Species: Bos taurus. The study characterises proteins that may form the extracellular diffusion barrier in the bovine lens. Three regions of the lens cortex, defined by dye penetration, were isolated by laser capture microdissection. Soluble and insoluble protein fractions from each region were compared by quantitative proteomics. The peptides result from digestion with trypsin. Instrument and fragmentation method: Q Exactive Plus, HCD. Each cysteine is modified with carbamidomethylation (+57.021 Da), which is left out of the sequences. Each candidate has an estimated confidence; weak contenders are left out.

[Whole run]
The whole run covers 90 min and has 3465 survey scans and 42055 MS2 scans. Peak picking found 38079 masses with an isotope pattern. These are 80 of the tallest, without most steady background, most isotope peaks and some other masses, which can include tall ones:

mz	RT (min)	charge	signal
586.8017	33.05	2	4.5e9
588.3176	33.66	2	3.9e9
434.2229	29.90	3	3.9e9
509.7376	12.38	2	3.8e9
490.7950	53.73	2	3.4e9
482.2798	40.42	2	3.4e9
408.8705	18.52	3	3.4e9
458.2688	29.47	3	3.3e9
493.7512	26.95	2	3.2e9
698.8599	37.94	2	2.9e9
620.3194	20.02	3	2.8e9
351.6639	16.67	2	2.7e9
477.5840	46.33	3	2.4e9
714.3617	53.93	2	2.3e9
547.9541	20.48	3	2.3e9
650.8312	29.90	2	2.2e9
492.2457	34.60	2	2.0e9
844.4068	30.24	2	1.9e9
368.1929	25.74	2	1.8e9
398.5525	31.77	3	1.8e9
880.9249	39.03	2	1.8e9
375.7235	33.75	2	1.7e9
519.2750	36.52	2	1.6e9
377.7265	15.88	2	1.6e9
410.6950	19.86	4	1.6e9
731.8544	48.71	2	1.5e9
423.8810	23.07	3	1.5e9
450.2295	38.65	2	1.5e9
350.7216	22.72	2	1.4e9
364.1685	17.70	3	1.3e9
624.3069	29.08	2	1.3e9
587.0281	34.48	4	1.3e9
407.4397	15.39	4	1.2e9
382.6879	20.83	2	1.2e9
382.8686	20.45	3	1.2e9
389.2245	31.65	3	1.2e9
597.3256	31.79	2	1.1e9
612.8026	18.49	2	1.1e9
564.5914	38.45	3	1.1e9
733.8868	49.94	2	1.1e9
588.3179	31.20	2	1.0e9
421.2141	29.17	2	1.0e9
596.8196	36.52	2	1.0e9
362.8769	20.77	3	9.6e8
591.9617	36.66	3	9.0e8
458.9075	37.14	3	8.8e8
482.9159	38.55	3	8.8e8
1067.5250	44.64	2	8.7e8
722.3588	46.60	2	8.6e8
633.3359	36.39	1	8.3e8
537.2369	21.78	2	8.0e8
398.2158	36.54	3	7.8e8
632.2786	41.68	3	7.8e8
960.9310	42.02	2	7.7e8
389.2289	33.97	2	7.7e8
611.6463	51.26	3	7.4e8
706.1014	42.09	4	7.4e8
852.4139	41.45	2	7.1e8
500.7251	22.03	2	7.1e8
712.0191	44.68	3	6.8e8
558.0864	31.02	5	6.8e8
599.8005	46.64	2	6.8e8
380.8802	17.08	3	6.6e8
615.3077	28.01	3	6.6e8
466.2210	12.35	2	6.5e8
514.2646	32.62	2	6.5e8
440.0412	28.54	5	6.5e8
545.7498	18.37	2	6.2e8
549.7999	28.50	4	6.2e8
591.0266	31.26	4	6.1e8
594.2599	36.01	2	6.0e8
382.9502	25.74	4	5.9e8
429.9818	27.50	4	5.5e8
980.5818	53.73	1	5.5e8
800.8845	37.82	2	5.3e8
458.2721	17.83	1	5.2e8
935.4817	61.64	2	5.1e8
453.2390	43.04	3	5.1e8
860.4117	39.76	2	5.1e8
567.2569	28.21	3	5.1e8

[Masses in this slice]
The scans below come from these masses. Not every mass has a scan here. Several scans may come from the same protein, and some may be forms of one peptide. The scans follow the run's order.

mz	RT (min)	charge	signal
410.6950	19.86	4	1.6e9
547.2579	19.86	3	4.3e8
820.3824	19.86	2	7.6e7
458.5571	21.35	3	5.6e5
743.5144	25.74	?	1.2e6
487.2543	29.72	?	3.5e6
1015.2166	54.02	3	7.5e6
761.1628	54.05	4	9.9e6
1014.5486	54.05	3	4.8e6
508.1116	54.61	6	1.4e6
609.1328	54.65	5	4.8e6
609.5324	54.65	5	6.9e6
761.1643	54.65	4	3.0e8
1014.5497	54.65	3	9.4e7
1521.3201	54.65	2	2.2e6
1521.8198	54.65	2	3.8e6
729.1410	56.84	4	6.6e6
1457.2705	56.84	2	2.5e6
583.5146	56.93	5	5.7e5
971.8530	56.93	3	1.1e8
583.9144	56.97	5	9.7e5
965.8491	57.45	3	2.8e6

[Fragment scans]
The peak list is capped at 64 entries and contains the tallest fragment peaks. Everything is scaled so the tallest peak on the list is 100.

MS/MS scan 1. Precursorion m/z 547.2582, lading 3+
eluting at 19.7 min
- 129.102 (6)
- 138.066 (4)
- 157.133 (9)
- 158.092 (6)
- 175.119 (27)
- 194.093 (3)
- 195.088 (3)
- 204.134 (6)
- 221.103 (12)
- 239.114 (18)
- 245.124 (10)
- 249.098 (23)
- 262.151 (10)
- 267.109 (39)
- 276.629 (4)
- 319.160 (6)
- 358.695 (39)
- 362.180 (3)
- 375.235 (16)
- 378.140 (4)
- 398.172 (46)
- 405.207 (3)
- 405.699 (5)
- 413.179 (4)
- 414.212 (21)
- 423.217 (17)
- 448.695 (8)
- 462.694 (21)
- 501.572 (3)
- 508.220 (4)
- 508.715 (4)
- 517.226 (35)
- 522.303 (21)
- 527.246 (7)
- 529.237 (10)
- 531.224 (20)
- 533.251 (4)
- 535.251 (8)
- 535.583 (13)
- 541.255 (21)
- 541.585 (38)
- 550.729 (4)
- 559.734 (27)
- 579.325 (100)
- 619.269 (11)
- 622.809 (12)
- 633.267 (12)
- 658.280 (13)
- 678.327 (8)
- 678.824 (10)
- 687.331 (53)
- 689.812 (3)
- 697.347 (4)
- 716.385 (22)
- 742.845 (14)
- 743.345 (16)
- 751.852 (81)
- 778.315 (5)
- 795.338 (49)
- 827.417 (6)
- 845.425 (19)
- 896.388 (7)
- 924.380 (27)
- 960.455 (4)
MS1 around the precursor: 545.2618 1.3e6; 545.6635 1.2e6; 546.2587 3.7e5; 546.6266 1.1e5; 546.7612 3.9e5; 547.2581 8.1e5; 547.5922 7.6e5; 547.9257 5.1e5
Proposed peptide: HEERQDEHGFISR
Reliability: 99%
Source protein: Alpha-crystallin B chain (CRYAB, P02510)
Peak identities: 579.325: y5, 751.852: y12^2+, 687.331: y11^2+, 795.338: b6, 398.172: b6^2+, 267.109: b2, 358.695: y6^2+, 541.585: precursor-NH3^3+, 175.119: y1, 924.380: b7, 559.734: b9^2+, 249.098: b2-H2O, 716.385: y6, 462.694: b7^2+, 541.255: precursor-H2O^3+, 522.303: y4, 414.212: y7-H2O^2+, 531.224: b8^2+, 845.425: y7, 239.114: a2, 423.217: y7^2+, 743.345: y12-NH3^2+, 375.235: y3, 742.845: y12-H2O^2+, 622.809: y10^2+, 633.267: b10^2+, 678.824: y11-NH3^2+, 529.237: int. ERQD, 245.124: y2-NH3, 262.151: y2, 678.327: y11-H2O^2+, 896.388: a7, 158.092: y1-NH3, 827.417: y7-H2O, 778.315: b6-NH3, 378.140: b3-H2O, 960.455: y8, 550.729: b9-H2O^2+, 276.629: b4^2+, 689.812: b11^2+, 195.088: int. HG, 501.572: y12^3+

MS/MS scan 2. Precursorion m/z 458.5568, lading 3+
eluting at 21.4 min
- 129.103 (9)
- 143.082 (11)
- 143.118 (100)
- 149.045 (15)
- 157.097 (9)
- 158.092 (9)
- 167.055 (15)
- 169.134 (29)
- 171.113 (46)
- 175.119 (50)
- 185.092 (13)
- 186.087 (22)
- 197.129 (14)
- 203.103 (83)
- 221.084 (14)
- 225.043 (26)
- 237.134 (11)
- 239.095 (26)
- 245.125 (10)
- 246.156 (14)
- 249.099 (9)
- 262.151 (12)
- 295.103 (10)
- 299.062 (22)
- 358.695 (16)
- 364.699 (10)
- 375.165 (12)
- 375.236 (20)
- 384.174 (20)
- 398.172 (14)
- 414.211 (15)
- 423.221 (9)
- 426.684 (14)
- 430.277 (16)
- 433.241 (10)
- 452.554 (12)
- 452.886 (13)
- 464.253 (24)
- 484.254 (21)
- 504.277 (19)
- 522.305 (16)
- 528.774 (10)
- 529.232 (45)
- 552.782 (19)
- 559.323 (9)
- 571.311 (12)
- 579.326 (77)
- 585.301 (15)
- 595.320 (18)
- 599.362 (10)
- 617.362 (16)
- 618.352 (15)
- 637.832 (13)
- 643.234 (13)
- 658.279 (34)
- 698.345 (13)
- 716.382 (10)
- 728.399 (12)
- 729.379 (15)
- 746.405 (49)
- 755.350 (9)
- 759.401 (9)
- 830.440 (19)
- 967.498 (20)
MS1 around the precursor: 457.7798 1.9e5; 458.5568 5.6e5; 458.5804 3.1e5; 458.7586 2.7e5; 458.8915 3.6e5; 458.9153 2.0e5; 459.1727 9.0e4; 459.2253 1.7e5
Relative to scan 1, the neutral mass is about 266.10 Da lighter. The peaks in common include that scan's y1, y2, y3, y4, y5, y6, y6^2+ and y7^2+. Moved by the same mass, divided by the ion's charge: that scan's b6 to 529.232 (b4 here), b7 to 658.279 (b5 here), b8^2+ to 398.172 (b6^2+ here), b9^2+ to 426.684 (b7^2+ here).
Proposed peptide: ERQDEHGFISR
Reliability: 99%
Source protein: Alpha-crystallin B chain (CRYAB, P02510)
Peak identities: 579.326: y5, 175.119: y1, 529.232: b4, 658.279: b5, 375.236: y3, 522.305: y4, 358.695: y6^2+, 414.211: b3, 426.684: b7^2+, 398.172: b6^2+, 452.886: precursor-NH3^3+, 452.554: precursor-H2O^3+, 262.151: y2, 716.382: y6, 245.125: y2-NH3, 423.221: y7^2+, 158.092: y1-NH3

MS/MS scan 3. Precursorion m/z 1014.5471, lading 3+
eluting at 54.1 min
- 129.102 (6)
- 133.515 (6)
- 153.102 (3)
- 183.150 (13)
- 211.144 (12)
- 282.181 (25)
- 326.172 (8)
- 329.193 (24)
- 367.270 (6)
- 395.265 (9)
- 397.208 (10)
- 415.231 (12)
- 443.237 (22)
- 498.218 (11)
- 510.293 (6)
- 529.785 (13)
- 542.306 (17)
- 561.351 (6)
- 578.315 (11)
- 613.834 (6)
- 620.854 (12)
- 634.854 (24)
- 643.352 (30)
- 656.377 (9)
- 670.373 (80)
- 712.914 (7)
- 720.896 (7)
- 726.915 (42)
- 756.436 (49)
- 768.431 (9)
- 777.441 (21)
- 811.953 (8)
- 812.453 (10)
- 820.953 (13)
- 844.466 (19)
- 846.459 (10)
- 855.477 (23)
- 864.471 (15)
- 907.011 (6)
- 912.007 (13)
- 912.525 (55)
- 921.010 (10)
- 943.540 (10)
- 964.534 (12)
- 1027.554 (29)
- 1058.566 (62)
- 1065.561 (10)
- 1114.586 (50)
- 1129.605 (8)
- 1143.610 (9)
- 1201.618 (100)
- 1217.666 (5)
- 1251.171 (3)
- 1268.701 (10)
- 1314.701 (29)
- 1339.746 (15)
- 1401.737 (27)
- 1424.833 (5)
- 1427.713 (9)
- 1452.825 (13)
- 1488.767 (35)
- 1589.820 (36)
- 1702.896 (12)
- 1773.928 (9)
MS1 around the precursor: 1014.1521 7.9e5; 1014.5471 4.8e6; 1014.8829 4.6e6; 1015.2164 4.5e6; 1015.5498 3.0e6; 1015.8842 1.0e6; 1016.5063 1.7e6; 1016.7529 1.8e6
Proposed peptide: KYRIPADVDPLAITSSLSSDGVLTVNGPR
Reliability: 99%
Source protein: Alpha-crystallin B chain (CRYAB, P02510)
Peak identities: 1201.618: y12, 670.373: b12^2+, 1058.566: b9, 912.525: y9, 1114.586: y11, 756.436: y7, 726.915: b13^2+, 1589.820: y16, 1488.767: y15, 643.352: y6, 1314.701: y13, 1027.554: y10, 1401.737: y14, 282.181: int. IPA, 634.854: b11^2+, 329.193: y3, 443.237: y4, 777.441: b14^2+, 844.466: b7, 542.306: y5, 864.471: b16^2+, 1339.746: b12, 529.785: b9^2+, 912.007: b17-H2O^2+, 183.150: int. IP-CO, 820.953: b15^2+, 1452.825: b13, 211.144: int. IP, 1702.896: y17, 964.534: b18^2+, 578.315: b10^2+, 498.218: int. PADVD, 921.010: b17^2+, 1065.561: b20^2+, 1268.701: b11, 943.540: b8, 397.208: int. IPAD, 812.453: b15-H2O^2+ isotope, 1143.610: b22^2+, 768.431: b14-H2O^2+, 395.265: int. PLAI, 1773.928: y18, 326.172: int. DPL, 811.953: b15-H2O^2+, 561.351: b4, 1424.833: a13

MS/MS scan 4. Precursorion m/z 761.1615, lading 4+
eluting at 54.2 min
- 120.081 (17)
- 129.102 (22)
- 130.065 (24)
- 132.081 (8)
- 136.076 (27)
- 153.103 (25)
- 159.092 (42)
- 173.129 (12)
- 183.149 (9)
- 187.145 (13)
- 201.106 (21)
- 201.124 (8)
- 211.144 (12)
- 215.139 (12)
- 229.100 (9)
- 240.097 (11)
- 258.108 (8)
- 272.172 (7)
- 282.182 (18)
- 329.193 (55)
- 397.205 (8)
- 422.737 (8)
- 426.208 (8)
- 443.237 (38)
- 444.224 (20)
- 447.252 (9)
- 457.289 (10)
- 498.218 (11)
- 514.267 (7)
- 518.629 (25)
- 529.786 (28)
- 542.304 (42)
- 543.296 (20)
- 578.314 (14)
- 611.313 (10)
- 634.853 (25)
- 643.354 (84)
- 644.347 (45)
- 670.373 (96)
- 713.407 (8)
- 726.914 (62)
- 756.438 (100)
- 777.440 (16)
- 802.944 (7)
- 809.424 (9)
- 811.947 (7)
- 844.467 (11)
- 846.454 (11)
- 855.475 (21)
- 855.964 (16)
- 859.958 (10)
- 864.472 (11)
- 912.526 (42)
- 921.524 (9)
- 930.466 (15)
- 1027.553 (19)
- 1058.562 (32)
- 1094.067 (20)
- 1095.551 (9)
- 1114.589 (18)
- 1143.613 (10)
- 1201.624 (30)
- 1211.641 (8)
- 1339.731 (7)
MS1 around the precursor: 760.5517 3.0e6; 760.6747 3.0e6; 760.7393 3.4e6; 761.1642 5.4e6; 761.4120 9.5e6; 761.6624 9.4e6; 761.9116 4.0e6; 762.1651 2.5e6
The same neutral mass as scan 3, at another charge and at about the same time. Shared peaks include that scan's y4, y5, y6, y7, y9, y10, y11 and y12.
Proposed peptide: KYRIPADVDPLAITSSLSSDGVLTVNGPR
Reliability: 99%
Source protein: Alpha-crystallin B chain (CRYAB, P02510)
Peak identities: 756.438: y7, 670.373: b12^2+, 643.354: y6, 726.914: b13^2+, 329.193: y3, 542.304: y5, 912.526: y9, 443.237: y4, 1058.562: b9, 1201.624: y12, 529.786: b9^2+, 136.076: immonium Y, 634.853: b11^2+, 518.629: b14^3+, 1094.067: b21^2+, 1027.553: y10, 1114.589: y11, 282.182: int. IPA, 777.440: b14^2+, 855.964: b16-NH3^2+, 578.314: b10^2+, 187.145: int. IT-CO, 173.129: int. SL-CO, 215.139: int. IT, 211.144: int. IP, 864.472: b16^2+, 844.467: b7, 498.218: int. PADVD, 1143.613: b22^2+, 447.252: b12^3+, 183.149: int. IP-CO, 201.124: int. SL, 422.737: b7^2+, 426.208: y4-NH3, 272.172: y2, 811.947: b15-H2O^2+, 1339.731: b12

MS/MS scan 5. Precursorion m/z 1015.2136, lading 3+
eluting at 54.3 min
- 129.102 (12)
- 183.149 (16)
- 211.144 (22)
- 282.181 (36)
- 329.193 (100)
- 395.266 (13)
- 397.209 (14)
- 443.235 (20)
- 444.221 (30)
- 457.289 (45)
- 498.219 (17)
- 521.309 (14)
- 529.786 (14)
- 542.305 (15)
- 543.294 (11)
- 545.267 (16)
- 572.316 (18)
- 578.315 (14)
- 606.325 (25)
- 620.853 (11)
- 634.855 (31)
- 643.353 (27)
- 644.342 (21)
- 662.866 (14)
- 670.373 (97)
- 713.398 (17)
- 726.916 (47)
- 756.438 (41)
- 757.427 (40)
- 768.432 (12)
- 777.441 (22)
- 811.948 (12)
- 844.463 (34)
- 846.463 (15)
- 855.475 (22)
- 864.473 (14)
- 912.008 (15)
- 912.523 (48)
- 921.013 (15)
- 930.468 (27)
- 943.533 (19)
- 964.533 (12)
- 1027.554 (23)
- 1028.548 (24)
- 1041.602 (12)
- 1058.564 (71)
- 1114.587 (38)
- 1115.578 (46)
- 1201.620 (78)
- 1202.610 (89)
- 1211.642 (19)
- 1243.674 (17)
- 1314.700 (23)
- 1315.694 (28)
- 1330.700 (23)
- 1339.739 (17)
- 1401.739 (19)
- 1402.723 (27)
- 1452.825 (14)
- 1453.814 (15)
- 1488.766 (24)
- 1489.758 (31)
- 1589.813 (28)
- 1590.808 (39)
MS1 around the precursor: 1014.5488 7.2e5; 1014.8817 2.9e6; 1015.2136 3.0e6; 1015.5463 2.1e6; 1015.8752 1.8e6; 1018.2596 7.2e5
Proposed peptide: KYRIPADVDPLAITSSLSSDGVLTVNGPR as its M+2 isotope
Reliability: 99%
Source protein: Alpha-crystallin B chain (CRYAB, P02510)
Peak identities: 329.193: y3, 670.373: b12^2+, 1201.620: y12, 1058.564: b9, 912.523: y9, 726.916: b13^2+, 756.438: y7, 1590.808: y16 isotope, 1114.587: y11, 282.181: int. IPA, 844.463: b7, 634.855: b11^2+, 1489.758: y15 isotope, 1589.813: y16, 1315.694: y13 isotope, 643.353: y6, 1028.548: y10 isotope, 1488.766: y15, 1314.700: y13, 1027.554: y10, 211.144: int. IP, 777.441: b14^2+, 443.235: y4, 943.533: b8, 1401.739: y14, 1339.739: b12, 498.219: int. PADVD, 183.149: int. IP-CO, 912.008: b17-H2O^2+, 921.013: b17^2+, 542.305: y5, 529.786: b9^2+, 397.209: int. IPAD, 578.315: b10^2+, 864.473: b16^2+, 1452.825: b13, 395.266: int. PLAI, 768.432: b14-H2O^2+, 964.533: b18^2+, 811.948: b15-H2O^2+

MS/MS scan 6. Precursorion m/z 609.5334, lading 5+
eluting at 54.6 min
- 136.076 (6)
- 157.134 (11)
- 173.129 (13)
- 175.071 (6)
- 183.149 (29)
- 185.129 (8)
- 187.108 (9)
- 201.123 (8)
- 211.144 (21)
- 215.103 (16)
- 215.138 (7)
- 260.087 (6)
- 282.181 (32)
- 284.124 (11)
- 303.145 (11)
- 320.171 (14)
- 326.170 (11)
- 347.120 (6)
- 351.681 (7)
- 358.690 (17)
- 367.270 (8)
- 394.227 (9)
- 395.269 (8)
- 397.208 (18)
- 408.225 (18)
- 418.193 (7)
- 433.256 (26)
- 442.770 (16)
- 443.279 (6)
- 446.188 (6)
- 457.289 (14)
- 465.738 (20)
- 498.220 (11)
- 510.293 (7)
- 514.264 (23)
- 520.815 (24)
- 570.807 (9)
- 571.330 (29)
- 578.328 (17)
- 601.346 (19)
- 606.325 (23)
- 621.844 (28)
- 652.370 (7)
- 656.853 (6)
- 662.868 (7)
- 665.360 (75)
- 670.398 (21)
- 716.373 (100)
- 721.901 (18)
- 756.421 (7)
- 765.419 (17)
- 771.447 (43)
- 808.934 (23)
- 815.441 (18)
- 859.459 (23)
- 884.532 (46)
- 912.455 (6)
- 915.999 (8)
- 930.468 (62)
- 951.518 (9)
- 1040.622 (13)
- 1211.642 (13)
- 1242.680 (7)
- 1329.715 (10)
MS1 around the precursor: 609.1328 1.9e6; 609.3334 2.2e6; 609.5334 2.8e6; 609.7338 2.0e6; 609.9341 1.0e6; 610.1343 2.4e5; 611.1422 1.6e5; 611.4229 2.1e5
Proposed peptide: YRIPADVDPLAITSSLSSDGVLTVNGPRK as its M+2 isotope
Reliability: 99%
Source protein: Alpha-crystallin B chain (CRYAB, P02510)
Peak identities: 716.373: b6, 665.360: y13^2+, 930.468: b8, 884.532: y8, 771.447: y7, 282.181: int. IPA, 183.149: int. IP-CO, 571.330: y5, 621.844: y12^2+, 433.256: b3, 520.815: y10^2+, 514.264: b9^2+, 606.325: b11^2+, 859.459: y17^2+, 808.934: y16^2+, 211.144: int. IP, 670.398: y6, 465.738: b8^2+, 601.346: b5, 721.901: y14^2+, 397.208: int. IPAD, 408.225: b7^2+, 815.441: b7, 358.690: b6^2+, 765.419: y15^2+, 578.328: y11^2+, 215.103: int. DV, 442.770: y8^2+, 457.289: y4, 320.171: b2, 1040.622: y10, 173.129: int. SL-CO, 1211.642: b11, 326.170: int. DPL, 303.145: b2-NH3, 498.220: int. PADVD, 157.134: int. LA-CO, 284.124: int. PAD, 1329.715: y13, 187.108: int. DV-CO, 570.807: b10^2+, 951.518: y19^2+, 915.999: y18^2+, 185.129: int. LA, 201.123: int. SL, 1242.680: y12, 215.138: int. IT, 662.868: b12^2+, 175.071: int. SS, 347.120: int. SSDG, 656.853: y13-NH3^2+, 136.076: immonium Y, 260.087: int. SDG, 912.455: b8-H2O

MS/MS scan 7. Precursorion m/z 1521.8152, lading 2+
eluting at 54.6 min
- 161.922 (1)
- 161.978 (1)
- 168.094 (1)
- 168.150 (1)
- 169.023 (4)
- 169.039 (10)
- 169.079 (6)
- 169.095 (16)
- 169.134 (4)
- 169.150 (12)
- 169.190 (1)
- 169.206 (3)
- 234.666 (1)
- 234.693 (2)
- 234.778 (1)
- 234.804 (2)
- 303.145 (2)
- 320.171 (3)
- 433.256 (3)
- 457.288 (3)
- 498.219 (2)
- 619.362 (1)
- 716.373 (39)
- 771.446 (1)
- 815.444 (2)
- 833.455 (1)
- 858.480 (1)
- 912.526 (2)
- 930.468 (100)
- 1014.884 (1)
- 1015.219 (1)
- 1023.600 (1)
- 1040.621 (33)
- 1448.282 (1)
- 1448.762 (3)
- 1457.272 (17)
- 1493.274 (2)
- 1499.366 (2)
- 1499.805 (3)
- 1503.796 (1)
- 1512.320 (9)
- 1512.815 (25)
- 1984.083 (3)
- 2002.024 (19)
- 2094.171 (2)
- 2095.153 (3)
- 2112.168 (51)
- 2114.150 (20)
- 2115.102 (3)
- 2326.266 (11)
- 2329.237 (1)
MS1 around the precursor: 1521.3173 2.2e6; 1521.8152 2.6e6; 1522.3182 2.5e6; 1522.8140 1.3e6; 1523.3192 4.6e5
Proposed peptide: YRIPADVDPLAITSSLSSDGVLTVNGPRK as its M+1 isotope
Reliability: 90%
Source protein: Alpha-crystallin B chain (CRYAB, P02510)
Peak identities: 930.468: b8, 2112.168: y21, 716.373: b6, 1040.621: y10, 1512.815: b14, 2002.024: b19, 2326.266: y23, 1512.320: precursor-H2O^2+, 457.288: y4, 2095.153: y21-NH3, 320.171: b2, 433.256: b3, 303.145: b2-NH3, 2094.171: y21-H2O, 498.219: int. PADVD, 815.444: b7, 1448.282: b28^2+, 1023.600: y10-NH3, 771.446: y7

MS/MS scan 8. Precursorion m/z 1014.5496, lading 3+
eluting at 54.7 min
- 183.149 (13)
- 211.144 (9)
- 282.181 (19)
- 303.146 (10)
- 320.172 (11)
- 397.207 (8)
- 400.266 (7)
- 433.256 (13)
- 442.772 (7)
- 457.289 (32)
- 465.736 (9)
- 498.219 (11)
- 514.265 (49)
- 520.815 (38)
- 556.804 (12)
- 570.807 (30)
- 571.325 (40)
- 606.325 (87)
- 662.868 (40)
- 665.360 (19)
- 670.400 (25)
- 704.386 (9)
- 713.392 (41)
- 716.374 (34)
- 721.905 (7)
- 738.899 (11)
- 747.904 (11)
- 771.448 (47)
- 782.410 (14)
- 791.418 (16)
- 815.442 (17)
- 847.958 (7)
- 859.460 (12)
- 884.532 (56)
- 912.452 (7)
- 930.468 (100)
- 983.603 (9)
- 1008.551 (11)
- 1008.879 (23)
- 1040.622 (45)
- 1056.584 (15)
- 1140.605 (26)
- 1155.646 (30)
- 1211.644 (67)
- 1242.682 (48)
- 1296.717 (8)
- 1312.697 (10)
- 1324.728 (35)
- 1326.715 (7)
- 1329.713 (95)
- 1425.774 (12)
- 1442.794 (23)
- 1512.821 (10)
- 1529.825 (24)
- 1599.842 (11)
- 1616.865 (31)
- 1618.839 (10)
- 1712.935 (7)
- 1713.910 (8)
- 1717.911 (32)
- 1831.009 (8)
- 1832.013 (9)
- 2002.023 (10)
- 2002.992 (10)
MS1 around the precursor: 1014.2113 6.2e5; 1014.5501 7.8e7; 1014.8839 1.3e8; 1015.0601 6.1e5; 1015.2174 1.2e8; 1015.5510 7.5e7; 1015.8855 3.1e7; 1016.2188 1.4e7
Proposed peptide: YRIPADVDPLAITSSLSSDGVLTVNGPRK
Reliability: 99%
Source protein: Alpha-crystallin B chain (CRYAB, P02510)
Peak identities: 930.468: b8, 1329.713: y13, 606.325: b11^2+, 1211.644: b11, 884.532: y8, 514.265: b9^2+, 1242.682: y12, 771.448: y7, 1040.622: y10, 713.392: b13^2+, 662.868: b12^2+, 520.815: y10^2+, 1324.728: b12, 716.374: b6, 1717.911: y17, 457.289: y4, 1616.865: y16, 1155.646: y11, 570.807: b10^2+, 1140.605: b10, 670.400: y6, 1529.825: y15, 1008.879: precursor-NH3^3+, 1442.794: y14, 665.360: y13^2+, 282.181: int. IPA, 815.442: b7, 791.418: b15-H2O^2+, 1056.584: y21^2+, 183.149: int. IP-CO, 433.256: b3, 859.460: y17^2+, 1425.774: b13, 747.904: b14-H2O^2+, 320.172: b2, 1599.842: b15, 498.219: int. PADVD, 1008.551: precursor-H2O^3+, 1312.697: y13-NH3, 1512.821: b14, 303.146: b2-NH3, 2002.023: b19, 465.736: b8^2+, 983.603: y9, 211.144: int. IP, 1832.013: y18 isotope, 704.386: b13-H2O^2+, 397.207: int. IPAD, 1831.009: y18, 1712.935: b16, 442.772: y8^2+, 721.905: y14^2+, 847.958: b16-H2O^2+, 400.266: y3, 912.452: b8-H2O

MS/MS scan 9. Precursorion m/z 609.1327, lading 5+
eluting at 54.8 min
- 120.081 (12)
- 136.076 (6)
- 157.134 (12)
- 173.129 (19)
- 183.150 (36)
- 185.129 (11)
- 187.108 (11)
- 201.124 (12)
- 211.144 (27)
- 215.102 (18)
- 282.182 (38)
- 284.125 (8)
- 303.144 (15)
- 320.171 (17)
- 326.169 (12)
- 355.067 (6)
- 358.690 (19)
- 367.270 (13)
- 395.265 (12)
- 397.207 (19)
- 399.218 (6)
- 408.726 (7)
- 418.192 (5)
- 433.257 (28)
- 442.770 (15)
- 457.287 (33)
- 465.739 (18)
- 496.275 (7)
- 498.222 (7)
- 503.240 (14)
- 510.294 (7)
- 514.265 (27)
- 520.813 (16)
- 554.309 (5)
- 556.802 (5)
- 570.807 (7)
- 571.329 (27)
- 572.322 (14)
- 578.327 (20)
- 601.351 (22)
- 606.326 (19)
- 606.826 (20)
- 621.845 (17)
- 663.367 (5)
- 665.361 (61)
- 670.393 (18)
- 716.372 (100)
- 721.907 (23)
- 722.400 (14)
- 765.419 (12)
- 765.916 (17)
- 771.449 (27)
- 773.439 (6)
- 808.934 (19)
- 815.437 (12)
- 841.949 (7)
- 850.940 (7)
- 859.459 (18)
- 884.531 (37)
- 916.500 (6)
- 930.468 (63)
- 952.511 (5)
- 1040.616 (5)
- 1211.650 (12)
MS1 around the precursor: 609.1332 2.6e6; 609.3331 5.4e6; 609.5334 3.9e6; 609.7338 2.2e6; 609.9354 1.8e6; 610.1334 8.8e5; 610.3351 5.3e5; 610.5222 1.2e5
The same neutral mass as scan 8, in a different charge state and at about the same time. Shared peaks include that scan's y7, y8, y8^2+, y10, y10^2+, y13^2+, y14^2+ and y17^2+.
Proposed peptide: YRIPADVDPLAITSSLSSDGVLTVNGPRK
Reliability: 99%
Source protein: Alpha-crystallin B chain (CRYAB, P02510)
Peak identities: 716.372: b6, 930.468: b8, 665.361: y13^2+, 282.182: int. IPA, 884.531: y8, 183.150: int. IP-CO, 457.287: y4, 433.257: b3, 771.449: y7, 514.265: b9^2+, 211.144: int. IP, 571.329: y5, 721.907: y14^2+, 601.351: b5, 578.327: y11^2+, 606.826: b11^2+ isotope, 173.129: int. SL-CO, 358.690: b6^2+, 808.934: y16^2+, 397.207: int. IPAD, 606.326: b11^2+, 670.393: y6, 215.102: int. DV, 859.459: y17^2+, 465.739: b8^2+, 320.171: b2, 621.845: y12^2+, 765.916: y15^2+ isotope, 520.813: y10^2+, 303.144: b2-NH3, 442.770: y8^2+, 1211.650: b11, 395.265: int. PLAI, 326.169: int. DPL, 815.437: b7, 157.134: int. LA-CO, 765.419: y15^2+, 201.124: int. SL, 185.129: int. LA, 187.108: int. DV-CO, 284.125: int. PAD, 850.940: y17-NH3^2+, 570.807: b10^2+, 498.222: int. PADVD, 399.218: b7-H2O^2+, 136.076: immonium Y, 554.309: y5-NH3, 1040.616: y10

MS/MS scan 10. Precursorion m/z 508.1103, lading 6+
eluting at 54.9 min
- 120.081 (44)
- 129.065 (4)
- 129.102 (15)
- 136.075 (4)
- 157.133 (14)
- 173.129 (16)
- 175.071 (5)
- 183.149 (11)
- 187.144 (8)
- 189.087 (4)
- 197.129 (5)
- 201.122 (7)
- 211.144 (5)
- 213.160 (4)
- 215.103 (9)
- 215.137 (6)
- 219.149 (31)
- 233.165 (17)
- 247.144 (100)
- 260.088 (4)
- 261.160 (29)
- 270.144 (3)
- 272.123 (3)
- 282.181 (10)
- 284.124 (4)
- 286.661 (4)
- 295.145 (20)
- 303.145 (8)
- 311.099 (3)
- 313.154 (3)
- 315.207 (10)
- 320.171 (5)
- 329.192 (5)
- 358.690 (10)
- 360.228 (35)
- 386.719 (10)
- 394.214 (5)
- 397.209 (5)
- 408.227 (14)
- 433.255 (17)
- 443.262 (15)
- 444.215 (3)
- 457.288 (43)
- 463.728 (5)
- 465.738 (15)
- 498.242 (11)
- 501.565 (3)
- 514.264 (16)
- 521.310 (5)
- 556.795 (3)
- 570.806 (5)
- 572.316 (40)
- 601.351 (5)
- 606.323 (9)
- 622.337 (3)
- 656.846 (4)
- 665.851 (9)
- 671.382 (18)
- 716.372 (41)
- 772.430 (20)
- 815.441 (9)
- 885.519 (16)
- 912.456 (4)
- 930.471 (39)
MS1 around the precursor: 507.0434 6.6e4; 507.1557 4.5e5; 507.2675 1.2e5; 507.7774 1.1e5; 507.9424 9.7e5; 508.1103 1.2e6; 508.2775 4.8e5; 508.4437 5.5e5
Proposed peptide: YRIPADVDPLAITSSLSSDGVLTVN(deam)GPRK as its M+1 isotope
Reliability: 90%
Source protein: Alpha-crystallin B chain (CRYAB, P02510)
Peak identities: 457.288: y4, 716.372: b6, 572.316: y5, 930.471: b8, 772.430: y7, 671.382: y6, 433.255: b3, 514.264: b9^2+, 885.519: y8, 173.129: int. SL-CO, 129.102: y1-H2O, 443.262: y8^2+, 465.738: b8^2+, 408.227: b7^2+, 183.149: int. IP-CO, 282.181: int. IPA, 358.690: b6^2+, 386.719: y7^2+, 815.441: b7, 606.323: b11^2+, 215.103: int. DV, 665.851: y13^2+, 303.145: b2-NH3, 187.144: int. IT-CO, 201.122: int. SL, 215.137: int. IT, 521.310: y10^2+, 601.351: b5, 175.071: int. SS, 320.171: b2, 397.209: int. IPAD, 211.144: int. IP, 570.806: b10^2+, 197.129: int. IT-H2O, 260.088: int. SDG, 912.456: b8-H2O, 284.124: int. PAD, 286.661: y5^2+, 136.075: immonium Y, 213.160: int. VL, 189.087: int. TS, 656.846: y13-H2O^2+, 272.123: int. DGV, 622.337: y12^2+

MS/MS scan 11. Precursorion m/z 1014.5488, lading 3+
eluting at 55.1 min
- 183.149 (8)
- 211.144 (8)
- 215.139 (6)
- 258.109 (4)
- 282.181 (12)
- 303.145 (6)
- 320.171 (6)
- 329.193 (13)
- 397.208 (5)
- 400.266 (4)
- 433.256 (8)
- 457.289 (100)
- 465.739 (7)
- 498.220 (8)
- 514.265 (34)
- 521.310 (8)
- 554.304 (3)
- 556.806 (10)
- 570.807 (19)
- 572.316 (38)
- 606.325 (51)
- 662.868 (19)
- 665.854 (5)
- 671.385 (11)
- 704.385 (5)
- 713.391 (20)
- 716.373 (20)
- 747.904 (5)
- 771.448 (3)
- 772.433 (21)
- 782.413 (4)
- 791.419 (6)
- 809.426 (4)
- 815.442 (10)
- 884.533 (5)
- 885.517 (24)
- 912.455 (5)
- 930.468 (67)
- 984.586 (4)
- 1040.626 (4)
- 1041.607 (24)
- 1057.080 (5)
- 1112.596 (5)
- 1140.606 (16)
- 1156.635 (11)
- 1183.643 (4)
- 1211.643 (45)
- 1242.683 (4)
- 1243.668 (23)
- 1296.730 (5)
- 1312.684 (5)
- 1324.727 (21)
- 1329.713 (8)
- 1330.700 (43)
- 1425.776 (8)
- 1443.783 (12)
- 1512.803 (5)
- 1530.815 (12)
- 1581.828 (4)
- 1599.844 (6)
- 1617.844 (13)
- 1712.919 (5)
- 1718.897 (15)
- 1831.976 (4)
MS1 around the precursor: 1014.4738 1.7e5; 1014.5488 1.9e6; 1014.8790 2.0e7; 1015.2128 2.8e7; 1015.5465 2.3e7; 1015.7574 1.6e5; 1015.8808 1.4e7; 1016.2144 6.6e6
Same precursor as scan 8 and at about the same time. Shared peaks include that scan's b16, y3, y4, y7, y8, y10, y12 and y13.
Proposed peptide: YRIPADVDPLAITSSLSSDGVLTVNGPRK
Reliability: 99%
Source protein: Alpha-crystallin B chain (CRYAB, P02510)
Peak identities: 457.289: y4, 930.468: b8, 606.325: b11^2+, 1211.643: b11, 514.265: b9^2+, 1324.727: b12, 716.373: b6, 713.391: b13^2+, 662.868: b12^2+, 570.807: b10^2+, 1140.606: b10, 282.181: int. IPA, 815.442: b7, 211.144: int. IP, 183.149: int. IP-CO, 1425.776: b13, 498.220: int. PADVD, 433.256: b3, 1329.713: y13, 465.739: b8^2+, 320.171: b2, 215.139: int. IT, 791.419: b15-H2O^2+, 303.145: b2-NH3, 1599.844: b15, 1296.730: a12, 1312.684: y13-NH3, 1712.919: b16, 747.904: b14-H2O^2+, 1512.803: b14, 704.385: b13-H2O^2+, 397.208: int. IPAD, 912.455: b8-H2O, 884.533: y8, 1581.828: b15-H2O, 1242.683: y12, 400.266: y3, 1040.626: y10, 1183.643: a11, 554.304: y5-NH3, 771.448: y7

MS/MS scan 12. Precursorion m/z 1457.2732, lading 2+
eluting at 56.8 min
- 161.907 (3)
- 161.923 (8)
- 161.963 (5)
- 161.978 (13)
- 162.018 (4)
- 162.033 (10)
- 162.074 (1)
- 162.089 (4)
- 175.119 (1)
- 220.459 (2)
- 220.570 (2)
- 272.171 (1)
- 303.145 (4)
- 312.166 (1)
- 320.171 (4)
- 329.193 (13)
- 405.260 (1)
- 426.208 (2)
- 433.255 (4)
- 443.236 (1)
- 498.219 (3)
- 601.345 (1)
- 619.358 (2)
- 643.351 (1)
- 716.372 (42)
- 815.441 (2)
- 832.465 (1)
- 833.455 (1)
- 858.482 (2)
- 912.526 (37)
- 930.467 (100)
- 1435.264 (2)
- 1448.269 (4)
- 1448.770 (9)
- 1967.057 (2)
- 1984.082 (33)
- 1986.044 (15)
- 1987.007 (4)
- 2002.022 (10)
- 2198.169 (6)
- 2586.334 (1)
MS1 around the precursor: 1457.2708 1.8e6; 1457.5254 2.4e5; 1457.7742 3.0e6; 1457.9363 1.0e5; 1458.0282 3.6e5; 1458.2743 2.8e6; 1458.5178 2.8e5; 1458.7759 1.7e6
Against scan 4, this peptide measures about 128.09 Da lighter. Shared peaks include that scan's y2, y3, y4, y6 and y9. Shifted by that mass: scan 4's b7 to 716.372 (b6 here), b9 to 930.467 (b8 here).
Proposed peptide: YRIPADVDPLAITSSLSSDGVLTVNGPR
Reliability: 90%
Source protein: Alpha-crystallin B chain (CRYAB, P02510)
Peak identities: 930.467: b8, 716.372: b6, 912.526: y9, 1984.082: y20, 329.193: y3, 2002.022: b19, 1448.770: precursor-H2O^2+ isotope, 2198.169: y22, 320.171: b2, 1448.269: precursor-H2O^2+, 303.145: b2-NH3, 433.255: b3, 498.219: int. PADVD, 426.208: y4-NH3, 815.441: b7, 1967.057: y20-NH3, 443.236: y4, 272.171: y2, 175.119: y1, 643.351: y6, 601.345: b5, 312.166: y3-NH3, 405.260: a3

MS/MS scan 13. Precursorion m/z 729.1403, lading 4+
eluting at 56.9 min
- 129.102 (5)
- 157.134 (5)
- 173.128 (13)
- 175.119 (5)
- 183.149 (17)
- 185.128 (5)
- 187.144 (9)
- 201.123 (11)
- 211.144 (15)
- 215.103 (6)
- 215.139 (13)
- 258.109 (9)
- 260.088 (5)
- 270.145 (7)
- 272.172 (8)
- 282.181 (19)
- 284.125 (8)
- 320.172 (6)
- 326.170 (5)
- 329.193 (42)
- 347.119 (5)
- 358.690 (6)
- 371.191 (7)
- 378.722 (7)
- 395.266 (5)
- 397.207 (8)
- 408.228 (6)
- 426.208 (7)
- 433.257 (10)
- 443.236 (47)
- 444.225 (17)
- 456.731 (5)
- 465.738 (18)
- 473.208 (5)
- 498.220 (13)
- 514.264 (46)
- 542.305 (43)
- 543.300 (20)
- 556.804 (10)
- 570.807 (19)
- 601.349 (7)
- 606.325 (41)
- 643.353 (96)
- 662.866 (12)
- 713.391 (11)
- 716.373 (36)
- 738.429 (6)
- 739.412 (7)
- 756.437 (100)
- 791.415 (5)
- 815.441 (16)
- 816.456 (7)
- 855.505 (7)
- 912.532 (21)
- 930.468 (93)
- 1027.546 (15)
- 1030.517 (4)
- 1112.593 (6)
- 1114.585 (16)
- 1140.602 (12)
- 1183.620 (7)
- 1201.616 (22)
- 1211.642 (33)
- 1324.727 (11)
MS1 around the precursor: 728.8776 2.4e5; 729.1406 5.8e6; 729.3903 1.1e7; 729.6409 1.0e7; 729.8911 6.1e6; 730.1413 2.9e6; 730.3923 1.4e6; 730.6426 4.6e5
The same neutral mass as scan 12, in a different charge state and at about the same time. Shared peaks include scan 12's b7, b8, y1, y2, y3, y4, y6 and y9.
Proposed peptide: YRIPADVDPLAITSSLSSDGVLTVNGPR
Reliability: 99%
Source protein: Alpha-crystallin B chain (CRYAB, P02510)
Peak identities: 756.437: y7, 643.353: y6, 930.468: b8, 443.236: y4, 514.264: b9^2+, 542.305: y5, 329.193: y3, 606.325: b11^2+, 716.373: b6, 1211.642: b11, 1201.616: y12, 912.532: y9, 570.807: b10^2+, 282.181: int. IPA, 465.738: b8^2+, 183.149: int. IP-CO, 815.441: b7, 1114.585: y11, 1027.546: y10, 211.144: int. IP, 215.139: int. IT, 173.128: int. SL-CO, 498.220: int. PADVD, 1140.602: b10, 662.866: b12^2+, 1324.727: b12, 201.123: int. SL, 713.391: b13^2+, 433.257: b3, 187.144: int. IT-CO, 272.172: y2, 397.207: int. IPAD, 284.125: int. PAD, 739.412: y7-NH3, 855.505: y8, 426.208: y4-NH3, 601.349: b5, 378.722: y7^2+, 408.228: b7^2+, 215.103: int. DV, 358.690: b6^2+, 738.429: y7-H2O, 320.172: b2, 185.128: int. LA, 347.119: int. SSDG, 456.731: b8-H2O^2+, 791.415: b15-H2O^2+, 175.119: y1, 157.134: int. LA-CO, 326.170: int. DPL, 395.266: int. PLAI, 260.088: int. SDG

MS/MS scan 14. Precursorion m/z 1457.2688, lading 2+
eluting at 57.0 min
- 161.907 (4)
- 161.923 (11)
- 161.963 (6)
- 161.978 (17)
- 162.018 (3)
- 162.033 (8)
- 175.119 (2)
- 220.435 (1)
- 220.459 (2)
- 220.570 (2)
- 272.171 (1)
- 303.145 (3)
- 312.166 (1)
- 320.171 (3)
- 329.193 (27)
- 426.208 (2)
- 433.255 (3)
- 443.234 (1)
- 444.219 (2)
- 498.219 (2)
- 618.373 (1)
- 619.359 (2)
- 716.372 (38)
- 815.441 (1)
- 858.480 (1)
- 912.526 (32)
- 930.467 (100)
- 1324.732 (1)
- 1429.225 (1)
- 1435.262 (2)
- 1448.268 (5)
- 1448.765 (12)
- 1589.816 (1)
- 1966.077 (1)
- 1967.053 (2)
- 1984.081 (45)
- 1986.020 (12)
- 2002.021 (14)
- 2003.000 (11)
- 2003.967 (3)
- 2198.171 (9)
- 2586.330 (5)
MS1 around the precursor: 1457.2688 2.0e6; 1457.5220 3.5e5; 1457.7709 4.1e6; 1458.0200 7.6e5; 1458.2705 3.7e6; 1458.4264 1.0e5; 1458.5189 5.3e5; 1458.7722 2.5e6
The same precursor as scan 12 and at about the same time. Shared peaks include that scan's b19, y1, y2, y3, y4, y9, y20 and y22.
Proposed peptide: YRIPADVDPLAITSSLSSDGVLTVNGPR
Reliability: 90%
Source protein: Alpha-crystallin B chain (CRYAB, P02510)
Peak identities: 930.467: b8, 1984.081: y20, 716.372: b6, 912.526: y9, 329.193: y3, 2002.021: b19, 1448.765: precursor-NH3^2+, 2198.171: y22, 1448.268: precursor-H2O^2+, 320.171: b2, 433.255: b3, 303.145: b2-NH3, 498.219: int. PADVD, 426.208: y4-NH3, 1967.053: y20-NH3, 175.119: y1, 815.441: b7, 1589.816: y16, 443.234: y4, 272.171: y2, 312.166: y3-NH3, 1324.732: b12

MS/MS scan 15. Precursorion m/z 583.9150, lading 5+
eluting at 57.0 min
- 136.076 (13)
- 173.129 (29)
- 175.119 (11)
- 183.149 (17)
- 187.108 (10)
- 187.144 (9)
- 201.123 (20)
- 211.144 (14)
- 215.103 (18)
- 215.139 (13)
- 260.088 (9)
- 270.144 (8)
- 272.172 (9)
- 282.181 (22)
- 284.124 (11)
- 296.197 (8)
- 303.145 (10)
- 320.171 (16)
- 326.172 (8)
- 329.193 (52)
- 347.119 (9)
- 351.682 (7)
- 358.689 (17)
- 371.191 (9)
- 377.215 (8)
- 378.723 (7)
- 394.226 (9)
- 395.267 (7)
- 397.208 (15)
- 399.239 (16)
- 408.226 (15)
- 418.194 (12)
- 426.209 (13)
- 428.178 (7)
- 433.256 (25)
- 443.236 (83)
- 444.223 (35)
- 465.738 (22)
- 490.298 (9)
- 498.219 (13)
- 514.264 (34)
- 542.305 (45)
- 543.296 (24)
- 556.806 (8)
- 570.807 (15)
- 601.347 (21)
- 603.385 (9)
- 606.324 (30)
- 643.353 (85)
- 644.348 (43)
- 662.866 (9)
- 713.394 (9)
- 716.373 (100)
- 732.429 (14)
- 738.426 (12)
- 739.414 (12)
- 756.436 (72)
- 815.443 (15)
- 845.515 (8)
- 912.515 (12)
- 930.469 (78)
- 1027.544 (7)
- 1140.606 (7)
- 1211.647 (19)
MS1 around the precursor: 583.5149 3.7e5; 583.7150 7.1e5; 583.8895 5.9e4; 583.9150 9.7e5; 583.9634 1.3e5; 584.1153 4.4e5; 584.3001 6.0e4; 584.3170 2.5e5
Proposed peptide: YRIPADVDPLAITSSLSSDGVLTVNGPR as its M+2 isotope
Reliability: 99%
Source protein: Alpha-crystallin B chain (CRYAB, P02510)
Peak identities: 716.373: b6, 643.353: y6, 443.236: y4, 930.469: b8, 756.436: y7, 329.193: y3, 542.305: y5, 514.264: b9^2+, 606.324: b11^2+, 173.129: int. SL-CO, 433.256: b3, 465.738: b8^2+, 282.181: int. IPA, 601.347: b5, 201.123: int. SL, 1211.647: b11, 215.103: int. DV, 183.149: int. IP-CO, 358.689: b6^2+, 320.171: b2, 815.443: b7, 397.208: int. IPAD, 570.807: b10^2+, 408.226: b7^2+, 211.144: int. IP, 498.219: int. PADVD, 426.209: y4-NH3, 136.076: immonium Y, 215.139: int. IT, 738.426: y7-H2O, 739.414: y7-NH3, 284.124: int. PAD, 175.119: y1, 187.108: int. DV-CO, 303.145: b2-NH3, 272.172: y2, 187.144: int. IT-CO, 260.088: int. SDG, 662.866: b12^2+, 713.394: b13^2+, 347.119: int. SSDG, 326.172: int. DPL, 395.267: int. PLAI, 378.723: y7^2+, 1140.606: b10

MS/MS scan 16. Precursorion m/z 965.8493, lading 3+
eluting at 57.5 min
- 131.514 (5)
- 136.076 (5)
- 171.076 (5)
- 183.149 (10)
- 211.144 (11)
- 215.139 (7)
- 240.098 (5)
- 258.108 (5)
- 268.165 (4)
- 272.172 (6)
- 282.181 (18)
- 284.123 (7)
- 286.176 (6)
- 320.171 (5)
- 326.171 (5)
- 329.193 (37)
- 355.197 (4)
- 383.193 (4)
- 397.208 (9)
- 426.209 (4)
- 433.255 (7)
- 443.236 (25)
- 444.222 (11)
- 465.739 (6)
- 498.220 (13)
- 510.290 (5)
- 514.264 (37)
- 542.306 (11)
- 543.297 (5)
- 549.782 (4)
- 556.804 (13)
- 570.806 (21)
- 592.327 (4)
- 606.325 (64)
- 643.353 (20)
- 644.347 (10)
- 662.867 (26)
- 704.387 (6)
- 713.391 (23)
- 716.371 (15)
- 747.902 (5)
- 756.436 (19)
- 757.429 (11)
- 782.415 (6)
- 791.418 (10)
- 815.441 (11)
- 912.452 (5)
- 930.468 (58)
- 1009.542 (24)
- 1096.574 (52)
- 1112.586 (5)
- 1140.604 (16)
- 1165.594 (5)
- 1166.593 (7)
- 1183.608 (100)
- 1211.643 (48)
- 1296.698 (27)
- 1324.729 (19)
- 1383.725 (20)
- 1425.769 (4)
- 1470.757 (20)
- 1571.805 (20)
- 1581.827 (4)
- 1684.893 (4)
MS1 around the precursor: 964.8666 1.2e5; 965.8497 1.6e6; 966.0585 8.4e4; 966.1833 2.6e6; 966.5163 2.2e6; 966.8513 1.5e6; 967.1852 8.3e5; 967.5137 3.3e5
Proposed peptide: not identified

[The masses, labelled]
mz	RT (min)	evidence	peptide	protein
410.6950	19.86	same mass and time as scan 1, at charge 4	HEERQDEHGFISR	CRYAB
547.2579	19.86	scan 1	HEERQDEHGFISR	CRYAB
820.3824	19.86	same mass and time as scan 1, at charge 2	HEERQDEHGFISR	CRYAB
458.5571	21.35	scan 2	ERQDEHGFISR	CRYAB
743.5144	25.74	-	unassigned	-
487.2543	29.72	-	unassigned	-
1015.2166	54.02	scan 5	KYRIPADVDPLAITSSLSSDGVLTVNGPR as its M+2 isotope	CRYAB
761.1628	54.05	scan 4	KYRIPADVDPLAITSSLSSDGVLTVNGPR	CRYAB
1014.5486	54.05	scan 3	KYRIPADVDPLAITSSLSSDGVLTVNGPR	CRYAB
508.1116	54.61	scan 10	YRIPADVDPLAITSSLSSDGVLTVN(deam)GPRK as its M+1 isotope	CRYAB
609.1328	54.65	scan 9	YRIPADVDPLAITSSLSSDGVLTVNGPRK	CRYAB
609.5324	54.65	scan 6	YRIPADVDPLAITSSLSSDGVLTVNGPRK as its M+2 isotope	CRYAB
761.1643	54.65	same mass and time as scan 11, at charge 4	YRIPADVDPLAITSSLSSDGVLTVNGPRK	CRYAB
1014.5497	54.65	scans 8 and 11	YRIPADVDPLAITSSLSSDGVLTVNGPRK	CRYAB
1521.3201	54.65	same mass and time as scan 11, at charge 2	YRIPADVDPLAITSSLSSDGVLTVNGPRK	CRYAB
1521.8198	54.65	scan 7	YRIPADVDPLAITSSLSSDGVLTVNGPRK as its M+1 isotope	CRYAB
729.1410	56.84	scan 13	YRIPADVDPLAITSSLSSDGVLTVNGPR	CRYAB
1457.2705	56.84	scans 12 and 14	YRIPADVDPLAITSSLSSDGVLTVNGPR	CRYAB
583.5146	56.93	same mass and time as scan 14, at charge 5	YRIPADVDPLAITSSLSSDGVLTVNGPR	CRYAB
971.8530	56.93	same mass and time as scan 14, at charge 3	YRIPADVDPLAITSSLSSDGVLTVNGPR	CRYAB
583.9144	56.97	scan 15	YRIPADVDPLAITSSLSSDGVLTVNGPR as its M+2 isotope	CRYAB
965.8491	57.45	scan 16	unassigned	-

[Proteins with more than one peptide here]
- Scans 1, 2, 3, 4, 5, 6, 7, 8, 9, 10, 11, 12, 13, 14 and 15: 5 peptides of Alpha-crystallin B chain (CRYAB, P02510). These scans cover residues 104-116 and 121-150 of its 175 residues.